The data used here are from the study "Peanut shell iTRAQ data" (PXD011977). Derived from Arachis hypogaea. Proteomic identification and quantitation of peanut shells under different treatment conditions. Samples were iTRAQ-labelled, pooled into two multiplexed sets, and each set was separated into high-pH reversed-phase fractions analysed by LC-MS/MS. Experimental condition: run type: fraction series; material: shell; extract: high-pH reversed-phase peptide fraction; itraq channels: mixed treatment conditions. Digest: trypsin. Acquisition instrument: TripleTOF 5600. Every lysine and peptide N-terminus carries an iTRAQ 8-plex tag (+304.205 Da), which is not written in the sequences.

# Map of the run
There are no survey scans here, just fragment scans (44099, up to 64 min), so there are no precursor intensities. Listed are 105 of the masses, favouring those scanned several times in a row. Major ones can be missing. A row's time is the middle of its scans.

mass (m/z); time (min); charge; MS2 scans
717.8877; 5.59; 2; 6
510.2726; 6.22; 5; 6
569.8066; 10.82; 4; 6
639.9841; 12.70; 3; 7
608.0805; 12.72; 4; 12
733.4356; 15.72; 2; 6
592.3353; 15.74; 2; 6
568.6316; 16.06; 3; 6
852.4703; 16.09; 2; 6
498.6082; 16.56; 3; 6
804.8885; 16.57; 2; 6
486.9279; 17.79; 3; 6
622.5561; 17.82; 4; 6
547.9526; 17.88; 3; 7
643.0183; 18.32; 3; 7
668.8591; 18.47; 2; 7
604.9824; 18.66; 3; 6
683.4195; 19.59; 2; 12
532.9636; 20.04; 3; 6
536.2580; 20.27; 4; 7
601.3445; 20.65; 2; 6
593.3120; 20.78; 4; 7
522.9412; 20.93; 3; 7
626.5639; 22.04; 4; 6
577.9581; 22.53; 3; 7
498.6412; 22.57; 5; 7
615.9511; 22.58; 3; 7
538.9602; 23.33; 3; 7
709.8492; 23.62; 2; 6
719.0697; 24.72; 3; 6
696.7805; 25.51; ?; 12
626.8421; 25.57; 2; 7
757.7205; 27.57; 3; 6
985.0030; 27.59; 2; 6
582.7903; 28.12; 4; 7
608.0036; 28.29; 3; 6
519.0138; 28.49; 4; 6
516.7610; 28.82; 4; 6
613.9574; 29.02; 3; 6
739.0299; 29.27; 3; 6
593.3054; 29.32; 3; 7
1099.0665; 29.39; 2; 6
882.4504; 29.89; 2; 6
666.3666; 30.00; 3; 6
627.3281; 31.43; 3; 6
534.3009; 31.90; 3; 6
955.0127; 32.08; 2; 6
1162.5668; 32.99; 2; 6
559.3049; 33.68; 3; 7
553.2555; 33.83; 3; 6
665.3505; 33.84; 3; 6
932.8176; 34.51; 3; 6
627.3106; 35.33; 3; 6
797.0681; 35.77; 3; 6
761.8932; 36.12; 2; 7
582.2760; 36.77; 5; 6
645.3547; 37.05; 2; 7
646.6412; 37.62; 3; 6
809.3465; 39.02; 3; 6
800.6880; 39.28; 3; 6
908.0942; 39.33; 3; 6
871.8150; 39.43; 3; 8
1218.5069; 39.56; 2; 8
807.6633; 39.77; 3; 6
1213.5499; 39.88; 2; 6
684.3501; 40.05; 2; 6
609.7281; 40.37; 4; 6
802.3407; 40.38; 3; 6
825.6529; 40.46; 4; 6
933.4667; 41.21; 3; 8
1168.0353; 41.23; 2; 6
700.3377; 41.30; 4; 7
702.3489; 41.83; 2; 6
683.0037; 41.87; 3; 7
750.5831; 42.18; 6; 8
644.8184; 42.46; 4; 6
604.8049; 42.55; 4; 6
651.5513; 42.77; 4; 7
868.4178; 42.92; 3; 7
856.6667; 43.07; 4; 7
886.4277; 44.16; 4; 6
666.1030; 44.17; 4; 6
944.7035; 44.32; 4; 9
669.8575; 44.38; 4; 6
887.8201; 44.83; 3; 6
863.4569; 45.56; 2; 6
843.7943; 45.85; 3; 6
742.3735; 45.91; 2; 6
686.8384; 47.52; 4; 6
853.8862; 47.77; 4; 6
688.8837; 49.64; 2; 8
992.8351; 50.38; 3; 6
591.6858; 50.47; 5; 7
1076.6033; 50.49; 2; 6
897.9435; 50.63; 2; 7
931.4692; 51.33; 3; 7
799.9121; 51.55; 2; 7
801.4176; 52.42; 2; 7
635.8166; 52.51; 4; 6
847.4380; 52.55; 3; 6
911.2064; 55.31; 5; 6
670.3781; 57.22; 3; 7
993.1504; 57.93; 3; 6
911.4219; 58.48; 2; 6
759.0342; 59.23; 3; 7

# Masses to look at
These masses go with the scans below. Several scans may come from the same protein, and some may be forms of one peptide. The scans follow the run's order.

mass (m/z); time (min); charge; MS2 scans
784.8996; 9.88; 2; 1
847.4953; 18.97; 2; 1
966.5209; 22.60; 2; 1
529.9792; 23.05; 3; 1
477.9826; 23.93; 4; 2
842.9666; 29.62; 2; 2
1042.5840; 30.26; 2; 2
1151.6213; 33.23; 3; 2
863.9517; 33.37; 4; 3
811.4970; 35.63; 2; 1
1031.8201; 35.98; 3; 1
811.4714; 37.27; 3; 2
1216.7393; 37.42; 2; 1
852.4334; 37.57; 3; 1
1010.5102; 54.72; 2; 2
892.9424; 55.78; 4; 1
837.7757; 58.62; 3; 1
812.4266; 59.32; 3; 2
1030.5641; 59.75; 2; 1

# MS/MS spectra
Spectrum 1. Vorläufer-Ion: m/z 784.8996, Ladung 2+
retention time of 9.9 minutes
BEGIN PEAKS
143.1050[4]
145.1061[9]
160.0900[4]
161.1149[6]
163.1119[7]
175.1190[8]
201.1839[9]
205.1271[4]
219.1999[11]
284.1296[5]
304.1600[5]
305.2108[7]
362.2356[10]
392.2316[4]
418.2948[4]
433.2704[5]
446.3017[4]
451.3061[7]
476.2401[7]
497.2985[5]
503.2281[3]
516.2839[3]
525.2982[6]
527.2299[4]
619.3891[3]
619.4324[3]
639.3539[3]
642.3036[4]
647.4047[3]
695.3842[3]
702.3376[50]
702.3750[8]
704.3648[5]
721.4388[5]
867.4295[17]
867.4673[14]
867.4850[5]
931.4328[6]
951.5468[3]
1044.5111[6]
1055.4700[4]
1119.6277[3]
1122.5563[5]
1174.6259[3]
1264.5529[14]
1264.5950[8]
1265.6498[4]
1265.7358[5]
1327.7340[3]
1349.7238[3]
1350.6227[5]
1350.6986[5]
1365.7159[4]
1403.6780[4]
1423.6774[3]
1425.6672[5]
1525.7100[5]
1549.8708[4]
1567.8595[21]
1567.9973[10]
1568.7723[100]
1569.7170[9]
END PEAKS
Leading candidate: GYLNDPEATER
Confidence: 98%
Source protein: Protein kinase domain-containing protein (Ahy_B04g068938, A0A444ZBC2)
Labelled peaks: 175.1190 y1 | 304.1600 y2 | 476.2401 y4 | 702.3376 y6 | 1044.5111 y9 | 362.2356 b1 | 525.2982 b2 | 867.4673 b5 | 1265.6498 b9 | 497.2985 a2 | 305.2108 whole tag

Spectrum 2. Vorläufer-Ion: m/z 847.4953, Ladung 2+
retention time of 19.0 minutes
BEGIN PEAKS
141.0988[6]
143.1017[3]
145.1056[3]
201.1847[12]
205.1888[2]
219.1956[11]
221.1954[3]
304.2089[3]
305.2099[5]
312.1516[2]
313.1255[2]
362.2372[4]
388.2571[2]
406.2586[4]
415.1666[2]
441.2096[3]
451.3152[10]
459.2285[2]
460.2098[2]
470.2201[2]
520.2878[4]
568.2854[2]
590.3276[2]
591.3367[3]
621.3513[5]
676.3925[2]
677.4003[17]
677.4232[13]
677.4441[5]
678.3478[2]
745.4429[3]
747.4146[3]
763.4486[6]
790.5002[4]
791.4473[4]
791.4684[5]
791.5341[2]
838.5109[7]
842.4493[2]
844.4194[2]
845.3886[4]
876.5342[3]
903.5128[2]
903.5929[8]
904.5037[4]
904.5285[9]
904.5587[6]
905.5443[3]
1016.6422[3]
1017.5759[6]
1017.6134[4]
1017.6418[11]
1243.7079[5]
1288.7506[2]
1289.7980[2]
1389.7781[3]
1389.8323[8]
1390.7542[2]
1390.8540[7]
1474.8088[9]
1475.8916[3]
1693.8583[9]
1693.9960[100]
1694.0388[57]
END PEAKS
Leading candidate: TNTGILLPEK
Confidence: 99%
Source protein: Protein groES (Ahy_A02g007804, A0A445EDG5)
Labelled peaks: 451.3152 y1 | 677.4232 y3 | 790.5002 y4 | 903.5929 y5 | 1016.6422 y6 | 1288.7506 y9 | 406.2586 b1 | 621.3513 b3 | 791.4473 b5 | 904.5285 b6 | 1017.6134 b7 | 1243.7079 b9 | 838.5109 parent-H2O^2 | 305.2099 whole tag

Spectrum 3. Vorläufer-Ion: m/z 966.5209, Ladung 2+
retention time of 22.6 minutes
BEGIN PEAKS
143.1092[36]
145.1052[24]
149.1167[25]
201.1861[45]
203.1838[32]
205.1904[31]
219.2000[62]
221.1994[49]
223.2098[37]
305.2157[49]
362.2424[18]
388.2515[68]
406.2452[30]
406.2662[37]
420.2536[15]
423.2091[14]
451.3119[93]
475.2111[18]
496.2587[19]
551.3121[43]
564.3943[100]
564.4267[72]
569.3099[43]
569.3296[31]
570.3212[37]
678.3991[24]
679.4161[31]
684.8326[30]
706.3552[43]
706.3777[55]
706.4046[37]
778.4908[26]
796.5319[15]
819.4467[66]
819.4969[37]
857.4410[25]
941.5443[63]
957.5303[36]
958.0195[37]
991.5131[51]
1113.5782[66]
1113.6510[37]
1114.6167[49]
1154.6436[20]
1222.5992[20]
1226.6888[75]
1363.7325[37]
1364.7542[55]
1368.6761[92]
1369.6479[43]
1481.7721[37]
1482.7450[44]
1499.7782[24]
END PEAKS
Leading candidate: TYHIGDYVDIK
Confidence: 99%
Source protein: 60S ribosomal protein (Ahy_B06g080446, A0A444YI37)
Labelled peaks: 451.3119 y1 | 564.3943 y2 | 679.4161 y3 | 778.4908 y4 | 941.5443 y5 | 1226.6888 y8 | 1363.7325 y9 | 406.2662 b1 | 569.3296 b2 | 706.3777 b3 | 819.4467 b4 | 991.5131 b6 | 496.2587 b6^2 | 1368.6761 b9 | 684.8326 b9^2 | 1481.7721 b10 | 551.3121 b2-H2O | 678.3991 a3 | 957.5303 parent-H2O^2 | 958.0195 parent-NH3^2

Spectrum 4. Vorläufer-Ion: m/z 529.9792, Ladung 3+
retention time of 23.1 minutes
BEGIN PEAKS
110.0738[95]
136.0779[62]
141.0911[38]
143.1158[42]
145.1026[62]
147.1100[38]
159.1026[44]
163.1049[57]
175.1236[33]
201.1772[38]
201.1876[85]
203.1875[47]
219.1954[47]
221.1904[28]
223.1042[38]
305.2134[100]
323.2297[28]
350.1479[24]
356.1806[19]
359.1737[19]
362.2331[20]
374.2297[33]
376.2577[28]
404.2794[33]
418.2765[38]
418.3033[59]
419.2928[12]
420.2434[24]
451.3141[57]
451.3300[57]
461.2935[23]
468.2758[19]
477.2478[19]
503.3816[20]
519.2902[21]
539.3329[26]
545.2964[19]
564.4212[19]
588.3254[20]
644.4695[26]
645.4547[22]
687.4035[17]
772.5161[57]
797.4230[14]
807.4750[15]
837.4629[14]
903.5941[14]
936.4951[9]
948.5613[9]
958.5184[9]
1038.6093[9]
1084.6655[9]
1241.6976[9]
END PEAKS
Leading candidate: no peptide assigned

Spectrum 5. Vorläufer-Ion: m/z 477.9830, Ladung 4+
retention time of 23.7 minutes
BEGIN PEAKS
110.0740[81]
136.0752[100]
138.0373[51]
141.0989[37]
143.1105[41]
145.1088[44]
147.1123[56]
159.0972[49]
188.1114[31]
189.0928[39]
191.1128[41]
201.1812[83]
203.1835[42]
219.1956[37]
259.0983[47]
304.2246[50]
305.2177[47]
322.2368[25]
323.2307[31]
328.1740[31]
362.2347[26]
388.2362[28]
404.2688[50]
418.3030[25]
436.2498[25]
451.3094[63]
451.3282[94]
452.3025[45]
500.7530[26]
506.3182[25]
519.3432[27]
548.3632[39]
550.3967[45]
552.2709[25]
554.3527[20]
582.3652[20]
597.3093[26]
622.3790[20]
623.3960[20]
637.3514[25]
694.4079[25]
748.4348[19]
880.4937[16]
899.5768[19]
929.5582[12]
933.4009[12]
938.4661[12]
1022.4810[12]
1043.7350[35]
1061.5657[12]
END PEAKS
Leading candidate: unassigned

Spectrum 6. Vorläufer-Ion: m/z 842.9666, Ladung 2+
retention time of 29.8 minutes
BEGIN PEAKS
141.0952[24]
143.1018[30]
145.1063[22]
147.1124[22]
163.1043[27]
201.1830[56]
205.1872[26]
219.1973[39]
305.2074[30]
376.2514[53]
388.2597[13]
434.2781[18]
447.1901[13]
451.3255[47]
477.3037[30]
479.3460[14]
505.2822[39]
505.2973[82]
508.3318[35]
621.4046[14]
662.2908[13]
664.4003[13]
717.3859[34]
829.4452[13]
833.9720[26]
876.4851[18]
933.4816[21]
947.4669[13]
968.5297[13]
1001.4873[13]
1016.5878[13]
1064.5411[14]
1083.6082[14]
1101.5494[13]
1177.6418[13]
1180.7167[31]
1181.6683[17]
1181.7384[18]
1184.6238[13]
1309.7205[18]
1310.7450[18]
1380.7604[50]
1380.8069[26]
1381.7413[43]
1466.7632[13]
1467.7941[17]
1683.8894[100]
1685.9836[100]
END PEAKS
Leading candidate: AEPDFSILGK
Confidence: 98%
Source protein: isoleucine--tRNA ligase (Ahy_A05g024756, A0A445D7A9)
Labelled peaks: 451.3255 y1 | 508.3318 y2 | 1309.7205 y9 | 376.2514 b1 | 505.2973 b2 | 717.3859 b4 | 1064.5411 b7 | 1177.6418 b8 | 477.3037 a2 | 833.9720 parent-H2O^2 | 447.1901 int PDFS

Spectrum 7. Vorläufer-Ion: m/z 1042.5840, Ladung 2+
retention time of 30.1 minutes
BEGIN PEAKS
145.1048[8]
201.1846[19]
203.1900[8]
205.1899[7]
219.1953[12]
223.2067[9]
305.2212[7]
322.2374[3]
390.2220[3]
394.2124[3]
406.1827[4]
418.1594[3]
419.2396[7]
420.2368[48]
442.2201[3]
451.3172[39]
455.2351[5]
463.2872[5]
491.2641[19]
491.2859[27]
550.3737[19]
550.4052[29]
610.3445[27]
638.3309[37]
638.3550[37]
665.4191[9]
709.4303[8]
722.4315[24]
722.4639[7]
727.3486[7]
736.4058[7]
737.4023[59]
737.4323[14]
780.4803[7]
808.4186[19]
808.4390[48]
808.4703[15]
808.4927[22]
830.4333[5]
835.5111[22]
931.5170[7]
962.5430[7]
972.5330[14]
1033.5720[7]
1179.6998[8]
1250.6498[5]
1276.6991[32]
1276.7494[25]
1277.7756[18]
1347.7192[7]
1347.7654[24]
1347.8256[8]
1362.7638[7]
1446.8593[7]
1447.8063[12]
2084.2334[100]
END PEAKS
Leading candidate: DAFVAPSASVIGDVK
Confidence: 99%
Source protein: Gamma carbonic anhydrase 1 (Ahy_B06g086132, A0A444YWV3)
Labelled peaks: 451.3172 y1 | 665.4191 y3 | 722.4315 y4 | 835.5111 y5 | 1179.6998 y9 | 1276.7494 y10 | 1347.7654 y11 | 1446.8593 y12 | 420.2368 b1 | 491.2859 b2 | 638.3550 b3 | 737.4023 b4 | 808.4390 b5 | 1362.7638 b11 | 463.2872 a2 | 610.3445 a3 | 1033.5720 parent-H2O^2

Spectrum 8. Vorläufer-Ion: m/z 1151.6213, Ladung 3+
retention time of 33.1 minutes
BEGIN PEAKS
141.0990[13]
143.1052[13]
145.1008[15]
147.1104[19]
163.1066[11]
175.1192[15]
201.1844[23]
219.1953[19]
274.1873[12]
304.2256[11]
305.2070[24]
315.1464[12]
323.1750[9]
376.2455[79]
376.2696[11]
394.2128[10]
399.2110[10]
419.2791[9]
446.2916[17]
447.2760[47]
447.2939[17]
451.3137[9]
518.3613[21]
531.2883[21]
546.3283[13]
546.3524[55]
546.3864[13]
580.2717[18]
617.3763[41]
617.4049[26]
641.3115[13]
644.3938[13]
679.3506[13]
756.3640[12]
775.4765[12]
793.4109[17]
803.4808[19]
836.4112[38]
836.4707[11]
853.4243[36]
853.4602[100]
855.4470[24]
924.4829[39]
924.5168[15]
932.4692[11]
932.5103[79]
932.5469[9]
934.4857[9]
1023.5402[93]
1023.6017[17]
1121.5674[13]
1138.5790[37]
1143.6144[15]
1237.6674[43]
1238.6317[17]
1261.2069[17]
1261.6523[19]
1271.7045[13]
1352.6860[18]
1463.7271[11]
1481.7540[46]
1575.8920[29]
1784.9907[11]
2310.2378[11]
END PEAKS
Leading candidate: AAVAWEPNKPLSVEDVDVAPPQAGEVR
Confidence: 99%
Source protein: S-(hydroxymethyl)glutathione dehydrogenase (Ahy_B02g058895, A0A445AFM7)
Labelled peaks: 175.1192 y1 | 274.1873 y2 | 531.2883 y5 | 853.4602 y8 | 924.4829 y9 | 1023.5402 y10 | 1138.5790 y11 | 1237.6674 y12 | 1352.6860 y13 | 2310.2378 y19 | 1261.2069 y21^2 | 376.2455 b1 | 447.2939 b2 | 546.3524 b3 | 803.4808 b5 | 932.5103 b6 | 1143.6144 b8 | 1575.8920 b9 | 836.4112 y8-NH3 | 1121.5674 y11-NH3 | 1463.7271 y14-H2O | 518.3613 a3 | 775.4765 a5 | 580.2717 int PPQAGE | 641.3115 int PLSVED

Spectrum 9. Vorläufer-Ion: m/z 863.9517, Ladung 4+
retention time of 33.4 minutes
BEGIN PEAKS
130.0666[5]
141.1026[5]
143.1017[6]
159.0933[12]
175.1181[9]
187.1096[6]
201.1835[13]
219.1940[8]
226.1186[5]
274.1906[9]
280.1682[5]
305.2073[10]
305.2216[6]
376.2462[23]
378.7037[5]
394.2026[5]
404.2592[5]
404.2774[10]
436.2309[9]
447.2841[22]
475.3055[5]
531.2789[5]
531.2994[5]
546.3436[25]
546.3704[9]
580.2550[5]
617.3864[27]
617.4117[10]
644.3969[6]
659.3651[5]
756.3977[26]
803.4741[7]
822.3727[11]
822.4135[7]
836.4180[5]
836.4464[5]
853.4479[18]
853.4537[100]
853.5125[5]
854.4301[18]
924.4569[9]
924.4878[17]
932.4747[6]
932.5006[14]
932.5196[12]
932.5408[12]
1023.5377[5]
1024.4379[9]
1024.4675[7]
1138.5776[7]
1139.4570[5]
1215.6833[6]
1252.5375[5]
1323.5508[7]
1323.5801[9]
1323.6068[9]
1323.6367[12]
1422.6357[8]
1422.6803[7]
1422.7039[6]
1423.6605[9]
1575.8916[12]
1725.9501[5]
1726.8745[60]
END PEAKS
The same neutral mass as scan 8, in a different charge state and at about the same time. The peaks in common include scan 8's b9, y1, y2, y5, y8, y9, y10 and y11.
Leading candidate: AAVAWEPNKPLSVEDVDVAPPQAGEVR
Confidence: 99%
Source protein: S-(hydroxymethyl)glutathione dehydrogenase (Ahy_B02g058895, A0A445AFM7)
Labelled peaks: 175.1181 y1 | 274.1906 y2 | 531.2789 y5 | 756.3977 y7 | 378.7037 y7^2 | 853.4537 y8 | 924.4878 y9 | 1023.5377 y10 | 1138.5776 y11 | 376.2462 b1 | 447.2841 b2 | 617.3864 b4 | 803.4741 b5 | 932.5196 b6 | 1575.8916 b9 | 1215.6833 b17^2 | 836.4180 y8-NH3 | 226.1186 int PQ | 644.3969 int PNK | 159.0933 W immonium

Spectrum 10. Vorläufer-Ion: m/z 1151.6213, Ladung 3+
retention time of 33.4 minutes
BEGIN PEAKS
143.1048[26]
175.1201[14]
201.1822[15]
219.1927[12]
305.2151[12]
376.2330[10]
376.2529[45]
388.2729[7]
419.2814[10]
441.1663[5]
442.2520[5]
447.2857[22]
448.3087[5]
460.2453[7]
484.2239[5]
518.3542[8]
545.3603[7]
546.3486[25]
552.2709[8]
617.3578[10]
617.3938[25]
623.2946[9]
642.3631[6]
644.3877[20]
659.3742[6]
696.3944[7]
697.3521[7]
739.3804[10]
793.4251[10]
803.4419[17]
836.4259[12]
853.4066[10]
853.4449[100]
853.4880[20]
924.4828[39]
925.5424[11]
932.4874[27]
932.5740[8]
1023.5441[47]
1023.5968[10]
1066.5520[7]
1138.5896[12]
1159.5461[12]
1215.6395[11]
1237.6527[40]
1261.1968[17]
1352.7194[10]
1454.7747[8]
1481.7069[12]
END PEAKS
The same precursor as scan 8 and at about the same time. Shared peaks include scan 8's b3, y1, y8, y9, y10, y11, y12 and y21^2.
Leading candidate: AAVAWEPNKPLSVEDVDVAPPQAGEVR
Confidence: 99%
Source protein: S-(hydroxymethyl)glutathione dehydrogenase (Ahy_B02g058895, A0A445AFM7)
Labelled peaks: 175.1201 y1 | 460.2453 y4 | 853.4449 y8 | 924.4828 y9 | 1023.5441 y10 | 1138.5896 y11 | 1237.6527 y12 | 1481.7069 y14 | 1261.1968 y21^2 | 376.2529 b1 | 447.2857 b2 | 546.3486 b3 | 617.3938 b4 | 1215.6395 b17^2 | 739.3804 y7-NH3 | 836.4259 y8-NH3 | 518.3542 a3

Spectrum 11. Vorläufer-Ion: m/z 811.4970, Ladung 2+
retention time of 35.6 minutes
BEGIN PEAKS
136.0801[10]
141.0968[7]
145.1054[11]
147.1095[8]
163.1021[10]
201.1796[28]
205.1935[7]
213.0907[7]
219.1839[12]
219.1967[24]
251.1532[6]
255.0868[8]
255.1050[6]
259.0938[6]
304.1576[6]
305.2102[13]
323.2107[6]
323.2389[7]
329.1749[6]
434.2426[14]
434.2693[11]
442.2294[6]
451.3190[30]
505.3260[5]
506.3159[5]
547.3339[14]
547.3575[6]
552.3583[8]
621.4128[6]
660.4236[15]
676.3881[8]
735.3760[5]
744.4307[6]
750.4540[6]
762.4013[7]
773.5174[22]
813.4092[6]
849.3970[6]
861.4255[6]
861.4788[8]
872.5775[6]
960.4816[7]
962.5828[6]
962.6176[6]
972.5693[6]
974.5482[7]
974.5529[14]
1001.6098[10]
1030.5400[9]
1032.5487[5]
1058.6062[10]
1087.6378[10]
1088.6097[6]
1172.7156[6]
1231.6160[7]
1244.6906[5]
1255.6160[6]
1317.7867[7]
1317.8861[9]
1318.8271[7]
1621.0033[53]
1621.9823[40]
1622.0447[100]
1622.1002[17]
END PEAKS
Leading candidate: EIILVEGLK
Confidence: 99%
Source protein: Cyclase family protein (Ahy_A09g042167, A0A445BEY7)
Labelled peaks: 451.3190 y1 | 621.4128 y3 | 750.4540 y4 | 962.6176 y6 | 547.3339 b2 | 660.4236 b3 | 773.5174 b4 | 872.5775 b5 | 1001.6098 b6 | 305.2102 whole tag

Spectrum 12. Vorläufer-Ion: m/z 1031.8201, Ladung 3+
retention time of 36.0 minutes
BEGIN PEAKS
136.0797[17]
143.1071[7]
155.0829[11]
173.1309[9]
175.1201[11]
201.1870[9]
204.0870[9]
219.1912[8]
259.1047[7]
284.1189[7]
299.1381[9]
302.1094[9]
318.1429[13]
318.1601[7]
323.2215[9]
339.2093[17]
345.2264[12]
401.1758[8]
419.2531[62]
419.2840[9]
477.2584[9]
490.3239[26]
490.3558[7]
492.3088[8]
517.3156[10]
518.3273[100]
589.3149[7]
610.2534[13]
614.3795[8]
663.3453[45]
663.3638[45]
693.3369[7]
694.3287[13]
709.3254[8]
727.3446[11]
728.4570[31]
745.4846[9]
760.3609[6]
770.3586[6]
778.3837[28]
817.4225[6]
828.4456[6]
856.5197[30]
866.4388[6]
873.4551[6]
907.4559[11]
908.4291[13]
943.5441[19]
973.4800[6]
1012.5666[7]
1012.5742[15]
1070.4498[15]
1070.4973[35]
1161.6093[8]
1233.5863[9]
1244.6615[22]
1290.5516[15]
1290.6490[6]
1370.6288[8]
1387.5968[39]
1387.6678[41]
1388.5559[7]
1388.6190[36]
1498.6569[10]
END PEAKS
Leading candidate: NVPLQSSMTVTDEPGYYEDGNFGIR
Confidence: 99%
Source protein: Xaa-Pro aminopeptidase P (Ahy_B05g079414, A0A444Z9S5)
Labelled peaks: 175.1201 y1 | 345.2264 y3 | 663.3638 y6 | 778.3837 y7 | 1070.4973 y9 | 1290.5516 y11 | 694.3287 y12^2 | 419.2531 b1 | 518.3273 b2 | 728.4570 b4 | 856.5197 b5 | 943.5441 b6 | 1161.6093 b8 | 589.3149 y5-NH3 | 760.3609 y7-H2O | 1498.6569 y13-H2O | 1012.5742 b7-H2O | 1244.6615 b9-H2O | 490.3239 a2 | 155.0829 int PG | 318.1429 int PGY | 610.2534 int PGYYE

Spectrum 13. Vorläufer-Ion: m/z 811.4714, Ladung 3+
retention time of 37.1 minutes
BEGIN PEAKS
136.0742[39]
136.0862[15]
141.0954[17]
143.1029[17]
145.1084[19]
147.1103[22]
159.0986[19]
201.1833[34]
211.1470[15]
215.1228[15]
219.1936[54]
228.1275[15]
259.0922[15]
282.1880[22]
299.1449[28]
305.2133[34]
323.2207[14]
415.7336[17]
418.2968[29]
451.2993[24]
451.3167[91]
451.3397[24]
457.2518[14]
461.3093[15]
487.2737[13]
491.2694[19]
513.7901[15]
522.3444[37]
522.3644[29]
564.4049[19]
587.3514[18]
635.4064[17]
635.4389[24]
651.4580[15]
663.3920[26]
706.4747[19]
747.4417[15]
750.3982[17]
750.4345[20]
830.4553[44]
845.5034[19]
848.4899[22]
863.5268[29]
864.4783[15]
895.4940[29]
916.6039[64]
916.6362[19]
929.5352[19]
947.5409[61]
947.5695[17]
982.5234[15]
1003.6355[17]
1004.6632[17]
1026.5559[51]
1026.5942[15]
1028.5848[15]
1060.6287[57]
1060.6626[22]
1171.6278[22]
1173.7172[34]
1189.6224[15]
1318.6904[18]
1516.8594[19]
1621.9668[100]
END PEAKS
Leading candidate: LNSQTVILQQSPLALAK
Confidence: 99%
Source protein: Xaa-Pro aminopeptidase P (Ahy_B05g079414, A0A444Z9S5)
Labelled peaks: 451.3167 y1 | 522.3644 y2 | 635.4389 y3 | 706.4747 y4 | 916.6039 y6 | 1003.6355 y7 | 418.2968 b1 | 747.4417 b4 | 848.4899 b5 | 947.5409 b6 | 1060.6287 b7 | 1173.7172 b8 | 1516.8594 b11 | 830.4553 b5-H2O | 929.5352 b6-H2O | 305.2133 whole tag

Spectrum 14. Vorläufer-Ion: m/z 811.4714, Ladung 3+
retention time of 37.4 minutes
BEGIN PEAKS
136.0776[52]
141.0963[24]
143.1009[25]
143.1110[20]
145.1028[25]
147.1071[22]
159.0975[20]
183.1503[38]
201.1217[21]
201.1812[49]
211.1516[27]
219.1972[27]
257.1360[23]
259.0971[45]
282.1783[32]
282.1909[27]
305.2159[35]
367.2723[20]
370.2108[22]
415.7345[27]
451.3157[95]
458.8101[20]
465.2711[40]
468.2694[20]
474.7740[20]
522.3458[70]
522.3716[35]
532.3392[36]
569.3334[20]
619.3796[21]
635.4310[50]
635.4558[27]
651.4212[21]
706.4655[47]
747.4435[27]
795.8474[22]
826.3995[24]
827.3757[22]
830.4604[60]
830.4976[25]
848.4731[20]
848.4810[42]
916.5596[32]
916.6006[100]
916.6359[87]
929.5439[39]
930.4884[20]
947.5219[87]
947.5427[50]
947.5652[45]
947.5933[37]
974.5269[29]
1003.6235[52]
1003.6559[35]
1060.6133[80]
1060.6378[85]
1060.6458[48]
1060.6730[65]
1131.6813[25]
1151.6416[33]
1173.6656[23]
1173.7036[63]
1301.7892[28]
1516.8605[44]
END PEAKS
The same precursor as scan 13 and at about the same time. Shared peaks include that scan's b7, b8, b11, y1, y3, y4, y6 and y7.
Leading candidate: LNSQTVILQQSPLALAK
Confidence: 99%
Source protein: Xaa-Pro aminopeptidase P (Ahy_B05g079414, A0A444Z9S5)
Labelled peaks: 451.3157 y1 | 522.3458 y2 | 635.4310 y3 | 706.4655 y4 | 916.6006 y6 | 458.8101 y6^2 | 1003.6559 y7 | 1131.6813 y8 | 532.3392 b2 | 619.3796 b3 | 747.4435 b4 | 848.4810 b5 | 947.5427 b6 | 1060.6378 b7 | 1173.7036 b8 | 1301.7892 b9 | 1516.8605 b11 | 830.4604 b5-H2O | 929.5439 b6-H2O | 282.1783 int PLA | 370.2108 int LQQ

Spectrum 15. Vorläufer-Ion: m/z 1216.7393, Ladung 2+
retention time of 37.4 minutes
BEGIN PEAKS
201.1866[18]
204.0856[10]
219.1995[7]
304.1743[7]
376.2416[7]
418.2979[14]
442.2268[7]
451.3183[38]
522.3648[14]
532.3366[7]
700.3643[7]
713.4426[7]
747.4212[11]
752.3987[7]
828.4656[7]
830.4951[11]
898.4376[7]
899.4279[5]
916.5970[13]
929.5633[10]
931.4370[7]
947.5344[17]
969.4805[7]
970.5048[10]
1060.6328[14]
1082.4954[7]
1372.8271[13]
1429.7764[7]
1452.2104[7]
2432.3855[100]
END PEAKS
The same neutral mass as scan 13, in a different charge state and at about the same time. Shared peaks include that scan's b1, b6, b7, y1, y2 and y6.
Leading candidate: LNSQTVILQQSPLALAK
Confidence: 99%
Source protein: Xaa-Pro aminopeptidase P (Ahy_B05g079414, A0A444Z9S5)
Labelled peaks: 451.3183 y1 | 522.3648 y2 | 916.5970 y6 | 1372.8271 y10 | 418.2979 b1 | 532.3366 b2 | 747.4212 b4 | 947.5344 b6 | 1060.6328 b7

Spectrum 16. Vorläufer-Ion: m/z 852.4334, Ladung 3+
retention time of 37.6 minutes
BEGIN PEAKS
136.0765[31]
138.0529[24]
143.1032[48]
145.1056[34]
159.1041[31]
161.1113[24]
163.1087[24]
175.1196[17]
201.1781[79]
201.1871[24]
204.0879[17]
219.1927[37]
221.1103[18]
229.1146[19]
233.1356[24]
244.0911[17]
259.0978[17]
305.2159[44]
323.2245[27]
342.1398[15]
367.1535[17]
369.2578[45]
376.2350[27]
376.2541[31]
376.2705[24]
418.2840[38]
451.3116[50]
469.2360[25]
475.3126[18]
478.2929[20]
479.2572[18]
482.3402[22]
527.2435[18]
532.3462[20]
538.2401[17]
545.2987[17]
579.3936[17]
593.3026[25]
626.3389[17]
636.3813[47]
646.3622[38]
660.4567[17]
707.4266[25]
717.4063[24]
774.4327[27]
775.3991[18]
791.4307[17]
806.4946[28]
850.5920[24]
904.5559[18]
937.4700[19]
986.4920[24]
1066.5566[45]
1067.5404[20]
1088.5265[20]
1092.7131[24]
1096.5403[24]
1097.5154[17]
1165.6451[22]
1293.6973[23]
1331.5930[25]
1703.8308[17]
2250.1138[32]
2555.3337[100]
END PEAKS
Leading candidate: KLIEMDETEYTDVFGR at M+1
Confidence: 55%
Close rivals: anything else, probability 45%
Source protein: Nitronate monooxygenase domain-containing protein (Ahy_B10g101241, A0A444WZ35), if the peptide is right
Labelled peaks: 175.1196 y1 | 593.3026 y5 | 1331.5930 y11 | 369.2578 b1^2 | 850.5920 b2 | 482.3402 b3^2 | 1092.7131 b4 | 136.0765 Y immonium

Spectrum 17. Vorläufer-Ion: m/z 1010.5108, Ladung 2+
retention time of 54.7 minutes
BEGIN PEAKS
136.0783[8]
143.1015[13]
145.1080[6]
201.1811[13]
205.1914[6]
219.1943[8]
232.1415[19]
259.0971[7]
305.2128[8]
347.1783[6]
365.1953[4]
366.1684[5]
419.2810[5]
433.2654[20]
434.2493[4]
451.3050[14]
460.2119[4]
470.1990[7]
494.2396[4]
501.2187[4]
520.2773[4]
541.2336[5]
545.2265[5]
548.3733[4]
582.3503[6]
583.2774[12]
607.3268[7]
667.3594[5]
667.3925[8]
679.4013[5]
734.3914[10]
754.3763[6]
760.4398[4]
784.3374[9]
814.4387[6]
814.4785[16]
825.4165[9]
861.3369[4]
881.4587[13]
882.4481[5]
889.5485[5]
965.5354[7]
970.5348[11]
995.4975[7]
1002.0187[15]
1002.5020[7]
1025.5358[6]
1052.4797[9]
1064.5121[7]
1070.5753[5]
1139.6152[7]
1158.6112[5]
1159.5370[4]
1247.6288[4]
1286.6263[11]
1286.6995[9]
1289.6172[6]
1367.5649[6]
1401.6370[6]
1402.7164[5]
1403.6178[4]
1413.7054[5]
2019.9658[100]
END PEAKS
Leading candidate: QSVDFNSIAFLFDGR
Confidence: 99%
Source protein: cellulase (Ahy_A07g031246, A0A445C3B0)
Labelled peaks: 232.1415 y2 | 494.2396 y4 | 607.3268 y5 | 754.3763 y6 | 825.4165 y7 | 1025.5358 y9 | 1286.6263 y11 | 433.2654 b1 | 734.3914 b4 | 881.4587 b5 | 995.4975 b6 | 1413.7054 b10 | 1064.5121 b7-H2O | 1002.0187 parent-NH3^2

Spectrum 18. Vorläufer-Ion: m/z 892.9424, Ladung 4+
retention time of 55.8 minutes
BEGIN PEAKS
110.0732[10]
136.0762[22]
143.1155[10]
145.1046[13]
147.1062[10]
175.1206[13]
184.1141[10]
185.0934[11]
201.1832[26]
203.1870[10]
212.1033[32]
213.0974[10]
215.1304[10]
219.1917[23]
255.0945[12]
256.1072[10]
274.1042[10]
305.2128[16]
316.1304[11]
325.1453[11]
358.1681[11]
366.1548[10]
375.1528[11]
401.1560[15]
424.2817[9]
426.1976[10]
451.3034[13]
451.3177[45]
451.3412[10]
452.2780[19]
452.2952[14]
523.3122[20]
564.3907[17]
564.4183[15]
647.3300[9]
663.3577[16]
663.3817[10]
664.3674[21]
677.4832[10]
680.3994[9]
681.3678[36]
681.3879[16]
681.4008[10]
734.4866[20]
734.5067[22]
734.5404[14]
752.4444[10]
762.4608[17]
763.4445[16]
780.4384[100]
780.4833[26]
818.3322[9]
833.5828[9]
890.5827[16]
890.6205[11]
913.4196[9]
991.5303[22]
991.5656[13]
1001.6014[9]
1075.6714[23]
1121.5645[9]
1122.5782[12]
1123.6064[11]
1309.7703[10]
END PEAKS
Leading candidate: FAGTVPNMTTTGDIESMAMYAGQGVGLIK
Confidence: 90%
Source protein: Nitronate monooxygenase domain-containing protein (Ahy_B10g101241, A0A444WZ35)
Labelled peaks: 451.3177 y1 | 564.3907 y2 | 677.4832 y3 | 734.5067 y4 | 833.5828 y5 | 890.5827 y6 | 1075.6714 y8 | 1309.7703 y10 | 452.2780 b1 | 523.3122 b2 | 681.3879 b4 | 780.4384 b5 | 991.5656 b7 | 1122.5782 b8 | 663.3817 b4-H2O | 424.2817 a1 | 274.1042 int TGD | 136.0762 Y immonium | 305.2128 whole tag

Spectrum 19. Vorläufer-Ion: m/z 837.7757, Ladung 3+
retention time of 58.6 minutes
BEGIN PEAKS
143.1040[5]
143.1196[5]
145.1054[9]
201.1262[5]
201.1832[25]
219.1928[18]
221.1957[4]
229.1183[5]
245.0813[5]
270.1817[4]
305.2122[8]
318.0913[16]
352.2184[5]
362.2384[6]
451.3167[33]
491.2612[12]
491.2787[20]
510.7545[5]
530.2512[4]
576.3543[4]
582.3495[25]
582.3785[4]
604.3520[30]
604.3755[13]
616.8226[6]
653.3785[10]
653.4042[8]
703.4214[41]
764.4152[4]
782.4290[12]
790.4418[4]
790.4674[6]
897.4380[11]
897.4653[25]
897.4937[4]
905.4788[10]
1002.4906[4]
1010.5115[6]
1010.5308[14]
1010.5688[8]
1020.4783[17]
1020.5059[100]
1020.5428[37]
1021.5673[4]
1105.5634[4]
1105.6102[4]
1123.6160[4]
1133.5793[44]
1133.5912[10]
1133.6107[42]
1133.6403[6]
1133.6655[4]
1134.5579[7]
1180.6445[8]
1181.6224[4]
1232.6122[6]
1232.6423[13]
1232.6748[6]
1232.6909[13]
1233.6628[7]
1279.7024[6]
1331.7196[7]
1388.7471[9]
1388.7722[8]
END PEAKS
Leading candidate: GELVSDDLVVGIIDEAMK
Confidence: 99%
Source protein: adenylate kinase (Ahy_A01g002415, A0A445ER63)
Labelled peaks: 451.3167 y1 | 582.3495 y2 | 653.4042 y3 | 782.4290 y4 | 897.4653 y5 | 1010.5308 y6 | 1123.6160 y7 | 1180.6445 y8 | 1279.7024 y9 | 362.2384 b1 | 491.2787 b2 | 604.3520 b3 | 703.4214 b4 | 790.4674 b5 | 905.4788 b6 | 1020.5059 b7 | 1133.5912 b8 | 1232.6748 b9 | 1331.7196 b10 | 1388.7471 b11 | 764.4152 y4-H2O | 1105.6102 y7-H2O | 1002.4906 b7-H2O | 576.3543 a3 | 229.1183 int DL | 318.0913 int SDD | 305.2122 whole tag

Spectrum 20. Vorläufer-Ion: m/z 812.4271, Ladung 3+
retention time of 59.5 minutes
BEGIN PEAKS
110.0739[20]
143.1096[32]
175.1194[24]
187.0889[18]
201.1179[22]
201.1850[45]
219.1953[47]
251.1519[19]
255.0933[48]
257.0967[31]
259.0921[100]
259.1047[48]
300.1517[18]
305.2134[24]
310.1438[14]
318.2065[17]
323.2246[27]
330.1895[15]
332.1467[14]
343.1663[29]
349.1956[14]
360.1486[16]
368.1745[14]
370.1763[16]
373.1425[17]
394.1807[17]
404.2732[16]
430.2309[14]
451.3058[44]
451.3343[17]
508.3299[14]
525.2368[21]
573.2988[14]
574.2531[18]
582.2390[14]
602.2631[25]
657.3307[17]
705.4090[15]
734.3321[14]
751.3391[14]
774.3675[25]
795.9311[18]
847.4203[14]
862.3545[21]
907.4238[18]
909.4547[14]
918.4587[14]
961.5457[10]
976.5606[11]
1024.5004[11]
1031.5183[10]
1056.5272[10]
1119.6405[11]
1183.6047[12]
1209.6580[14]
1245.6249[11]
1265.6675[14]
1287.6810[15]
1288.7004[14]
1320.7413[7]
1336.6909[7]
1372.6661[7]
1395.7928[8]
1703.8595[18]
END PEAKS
Leading candidate: unassigned

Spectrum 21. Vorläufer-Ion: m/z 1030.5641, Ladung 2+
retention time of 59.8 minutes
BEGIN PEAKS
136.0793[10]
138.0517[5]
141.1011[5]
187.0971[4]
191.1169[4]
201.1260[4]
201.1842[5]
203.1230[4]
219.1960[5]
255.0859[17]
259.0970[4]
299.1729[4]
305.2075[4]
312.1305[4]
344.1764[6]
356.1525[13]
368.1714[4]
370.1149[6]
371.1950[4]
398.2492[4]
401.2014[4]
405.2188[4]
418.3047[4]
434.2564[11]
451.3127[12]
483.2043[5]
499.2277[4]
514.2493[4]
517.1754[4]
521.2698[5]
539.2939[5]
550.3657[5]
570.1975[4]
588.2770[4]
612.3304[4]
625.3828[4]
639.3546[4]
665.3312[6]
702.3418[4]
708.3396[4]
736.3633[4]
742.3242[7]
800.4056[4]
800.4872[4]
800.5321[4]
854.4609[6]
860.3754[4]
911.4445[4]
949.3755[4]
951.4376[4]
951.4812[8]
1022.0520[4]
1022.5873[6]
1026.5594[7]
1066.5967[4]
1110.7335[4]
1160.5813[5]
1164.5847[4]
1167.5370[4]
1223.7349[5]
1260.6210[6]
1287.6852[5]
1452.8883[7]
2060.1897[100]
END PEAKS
Leading candidate: ESSGATNPLVALLNTLR
Confidence: 90%
Source protein: Zinc metallopeptidase EGY3, chloroplastic (Ahy_B05g078536, A0A444Z7C3)
Labelled peaks: 800.4872 y7 | 1223.7349 y11 | 434.2564 b1 | 665.3312 b4 | 736.3633 b5 | 951.4812 b7 | 1022.0520 parent-NH3^2 | 305.2075 whole tag

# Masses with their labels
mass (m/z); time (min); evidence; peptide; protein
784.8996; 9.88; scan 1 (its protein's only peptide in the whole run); GYLNDPEATER; Protein kinase domain-containing protein (A0A444ZBC2) (rests on one peptide)
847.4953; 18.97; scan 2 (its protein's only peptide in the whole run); TNTGILLPEK; Protein groES (A0A445EDG5) (rests on one peptide)
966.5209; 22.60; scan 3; TYHIGDYVDIK; 60S ribosomal protein (A0A444YI37)
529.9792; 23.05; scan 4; unassigned; -
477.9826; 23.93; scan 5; unassigned; -
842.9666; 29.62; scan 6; AEPDFSILGK; isoleucine--tRNA ligase (A0A445D7A9)
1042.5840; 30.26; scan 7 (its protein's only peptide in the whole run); DAFVAPSASVIGDVK; Gamma carbonic anhydrase 1 (A0A444YWV3) (rests on one peptide)
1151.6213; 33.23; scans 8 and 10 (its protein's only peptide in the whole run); AAVAWEPNKPLSVEDVDVAPPQAGEVR; S-(hydroxymethyl)glutathione dehydrogenase (A0A445AFM7) (rests on one peptide)
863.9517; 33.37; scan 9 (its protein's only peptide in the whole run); AAVAWEPNKPLSVEDVDVAPPQAGEVR; S-(hydroxymethyl)glutathione dehydrogenase (A0A445AFM7) (rests on one peptide)
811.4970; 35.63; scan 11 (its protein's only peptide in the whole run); EIILVEGLK; Cyclase family protein (A0A445BEY7) (rests on one peptide)
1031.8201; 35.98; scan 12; NVPLQSSMTVTDEPGYYEDGNFGIR; Xaa-Pro aminopeptidase P (A0A444Z9S5)
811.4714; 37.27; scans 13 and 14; LNSQTVILQQSPLALAK; Xaa-Pro aminopeptidase P (A0A444Z9S5)
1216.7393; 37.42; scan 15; LNSQTVILQQSPLALAK; Xaa-Pro aminopeptidase P (A0A444Z9S5)
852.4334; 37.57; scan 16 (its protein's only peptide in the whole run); KLIEMDETEYTDVFGR at M+1 (uncertain); Nitronate monooxygenase domain-containing protein (A0A444WZ35), if the peptide is right (rests on one peptide)
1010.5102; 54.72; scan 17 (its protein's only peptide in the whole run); QSVDFNSIAFLFDGR; cellulase (A0A445C3B0) (rests on one peptide)
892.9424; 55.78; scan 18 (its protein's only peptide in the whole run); FAGTVPNMTTTGDIESMAMYAGQGVGLIK; Nitronate monooxygenase domain-containing protein (A0A444WZ35) (rests on one peptide)
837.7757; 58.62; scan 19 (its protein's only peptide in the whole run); GELVSDDLVVGIIDEAMK; adenylate kinase (A0A445ER63) (rests on one peptide)
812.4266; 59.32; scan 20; unassigned; -
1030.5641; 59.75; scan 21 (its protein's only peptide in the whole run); ESSGATNPLVALLNTLR; Zinc metallopeptidase EGY3, chloroplastic (A0A444Z7C3) (rests on one peptide)

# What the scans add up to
- Scans 12, 13, 14 and 15: 2 peptides of Xaa-Pro aminopeptidase P (Ahy_B05g079414, A0A444Z9S5). These scans cover residues 322-338 and 573-597 of its 679 residues.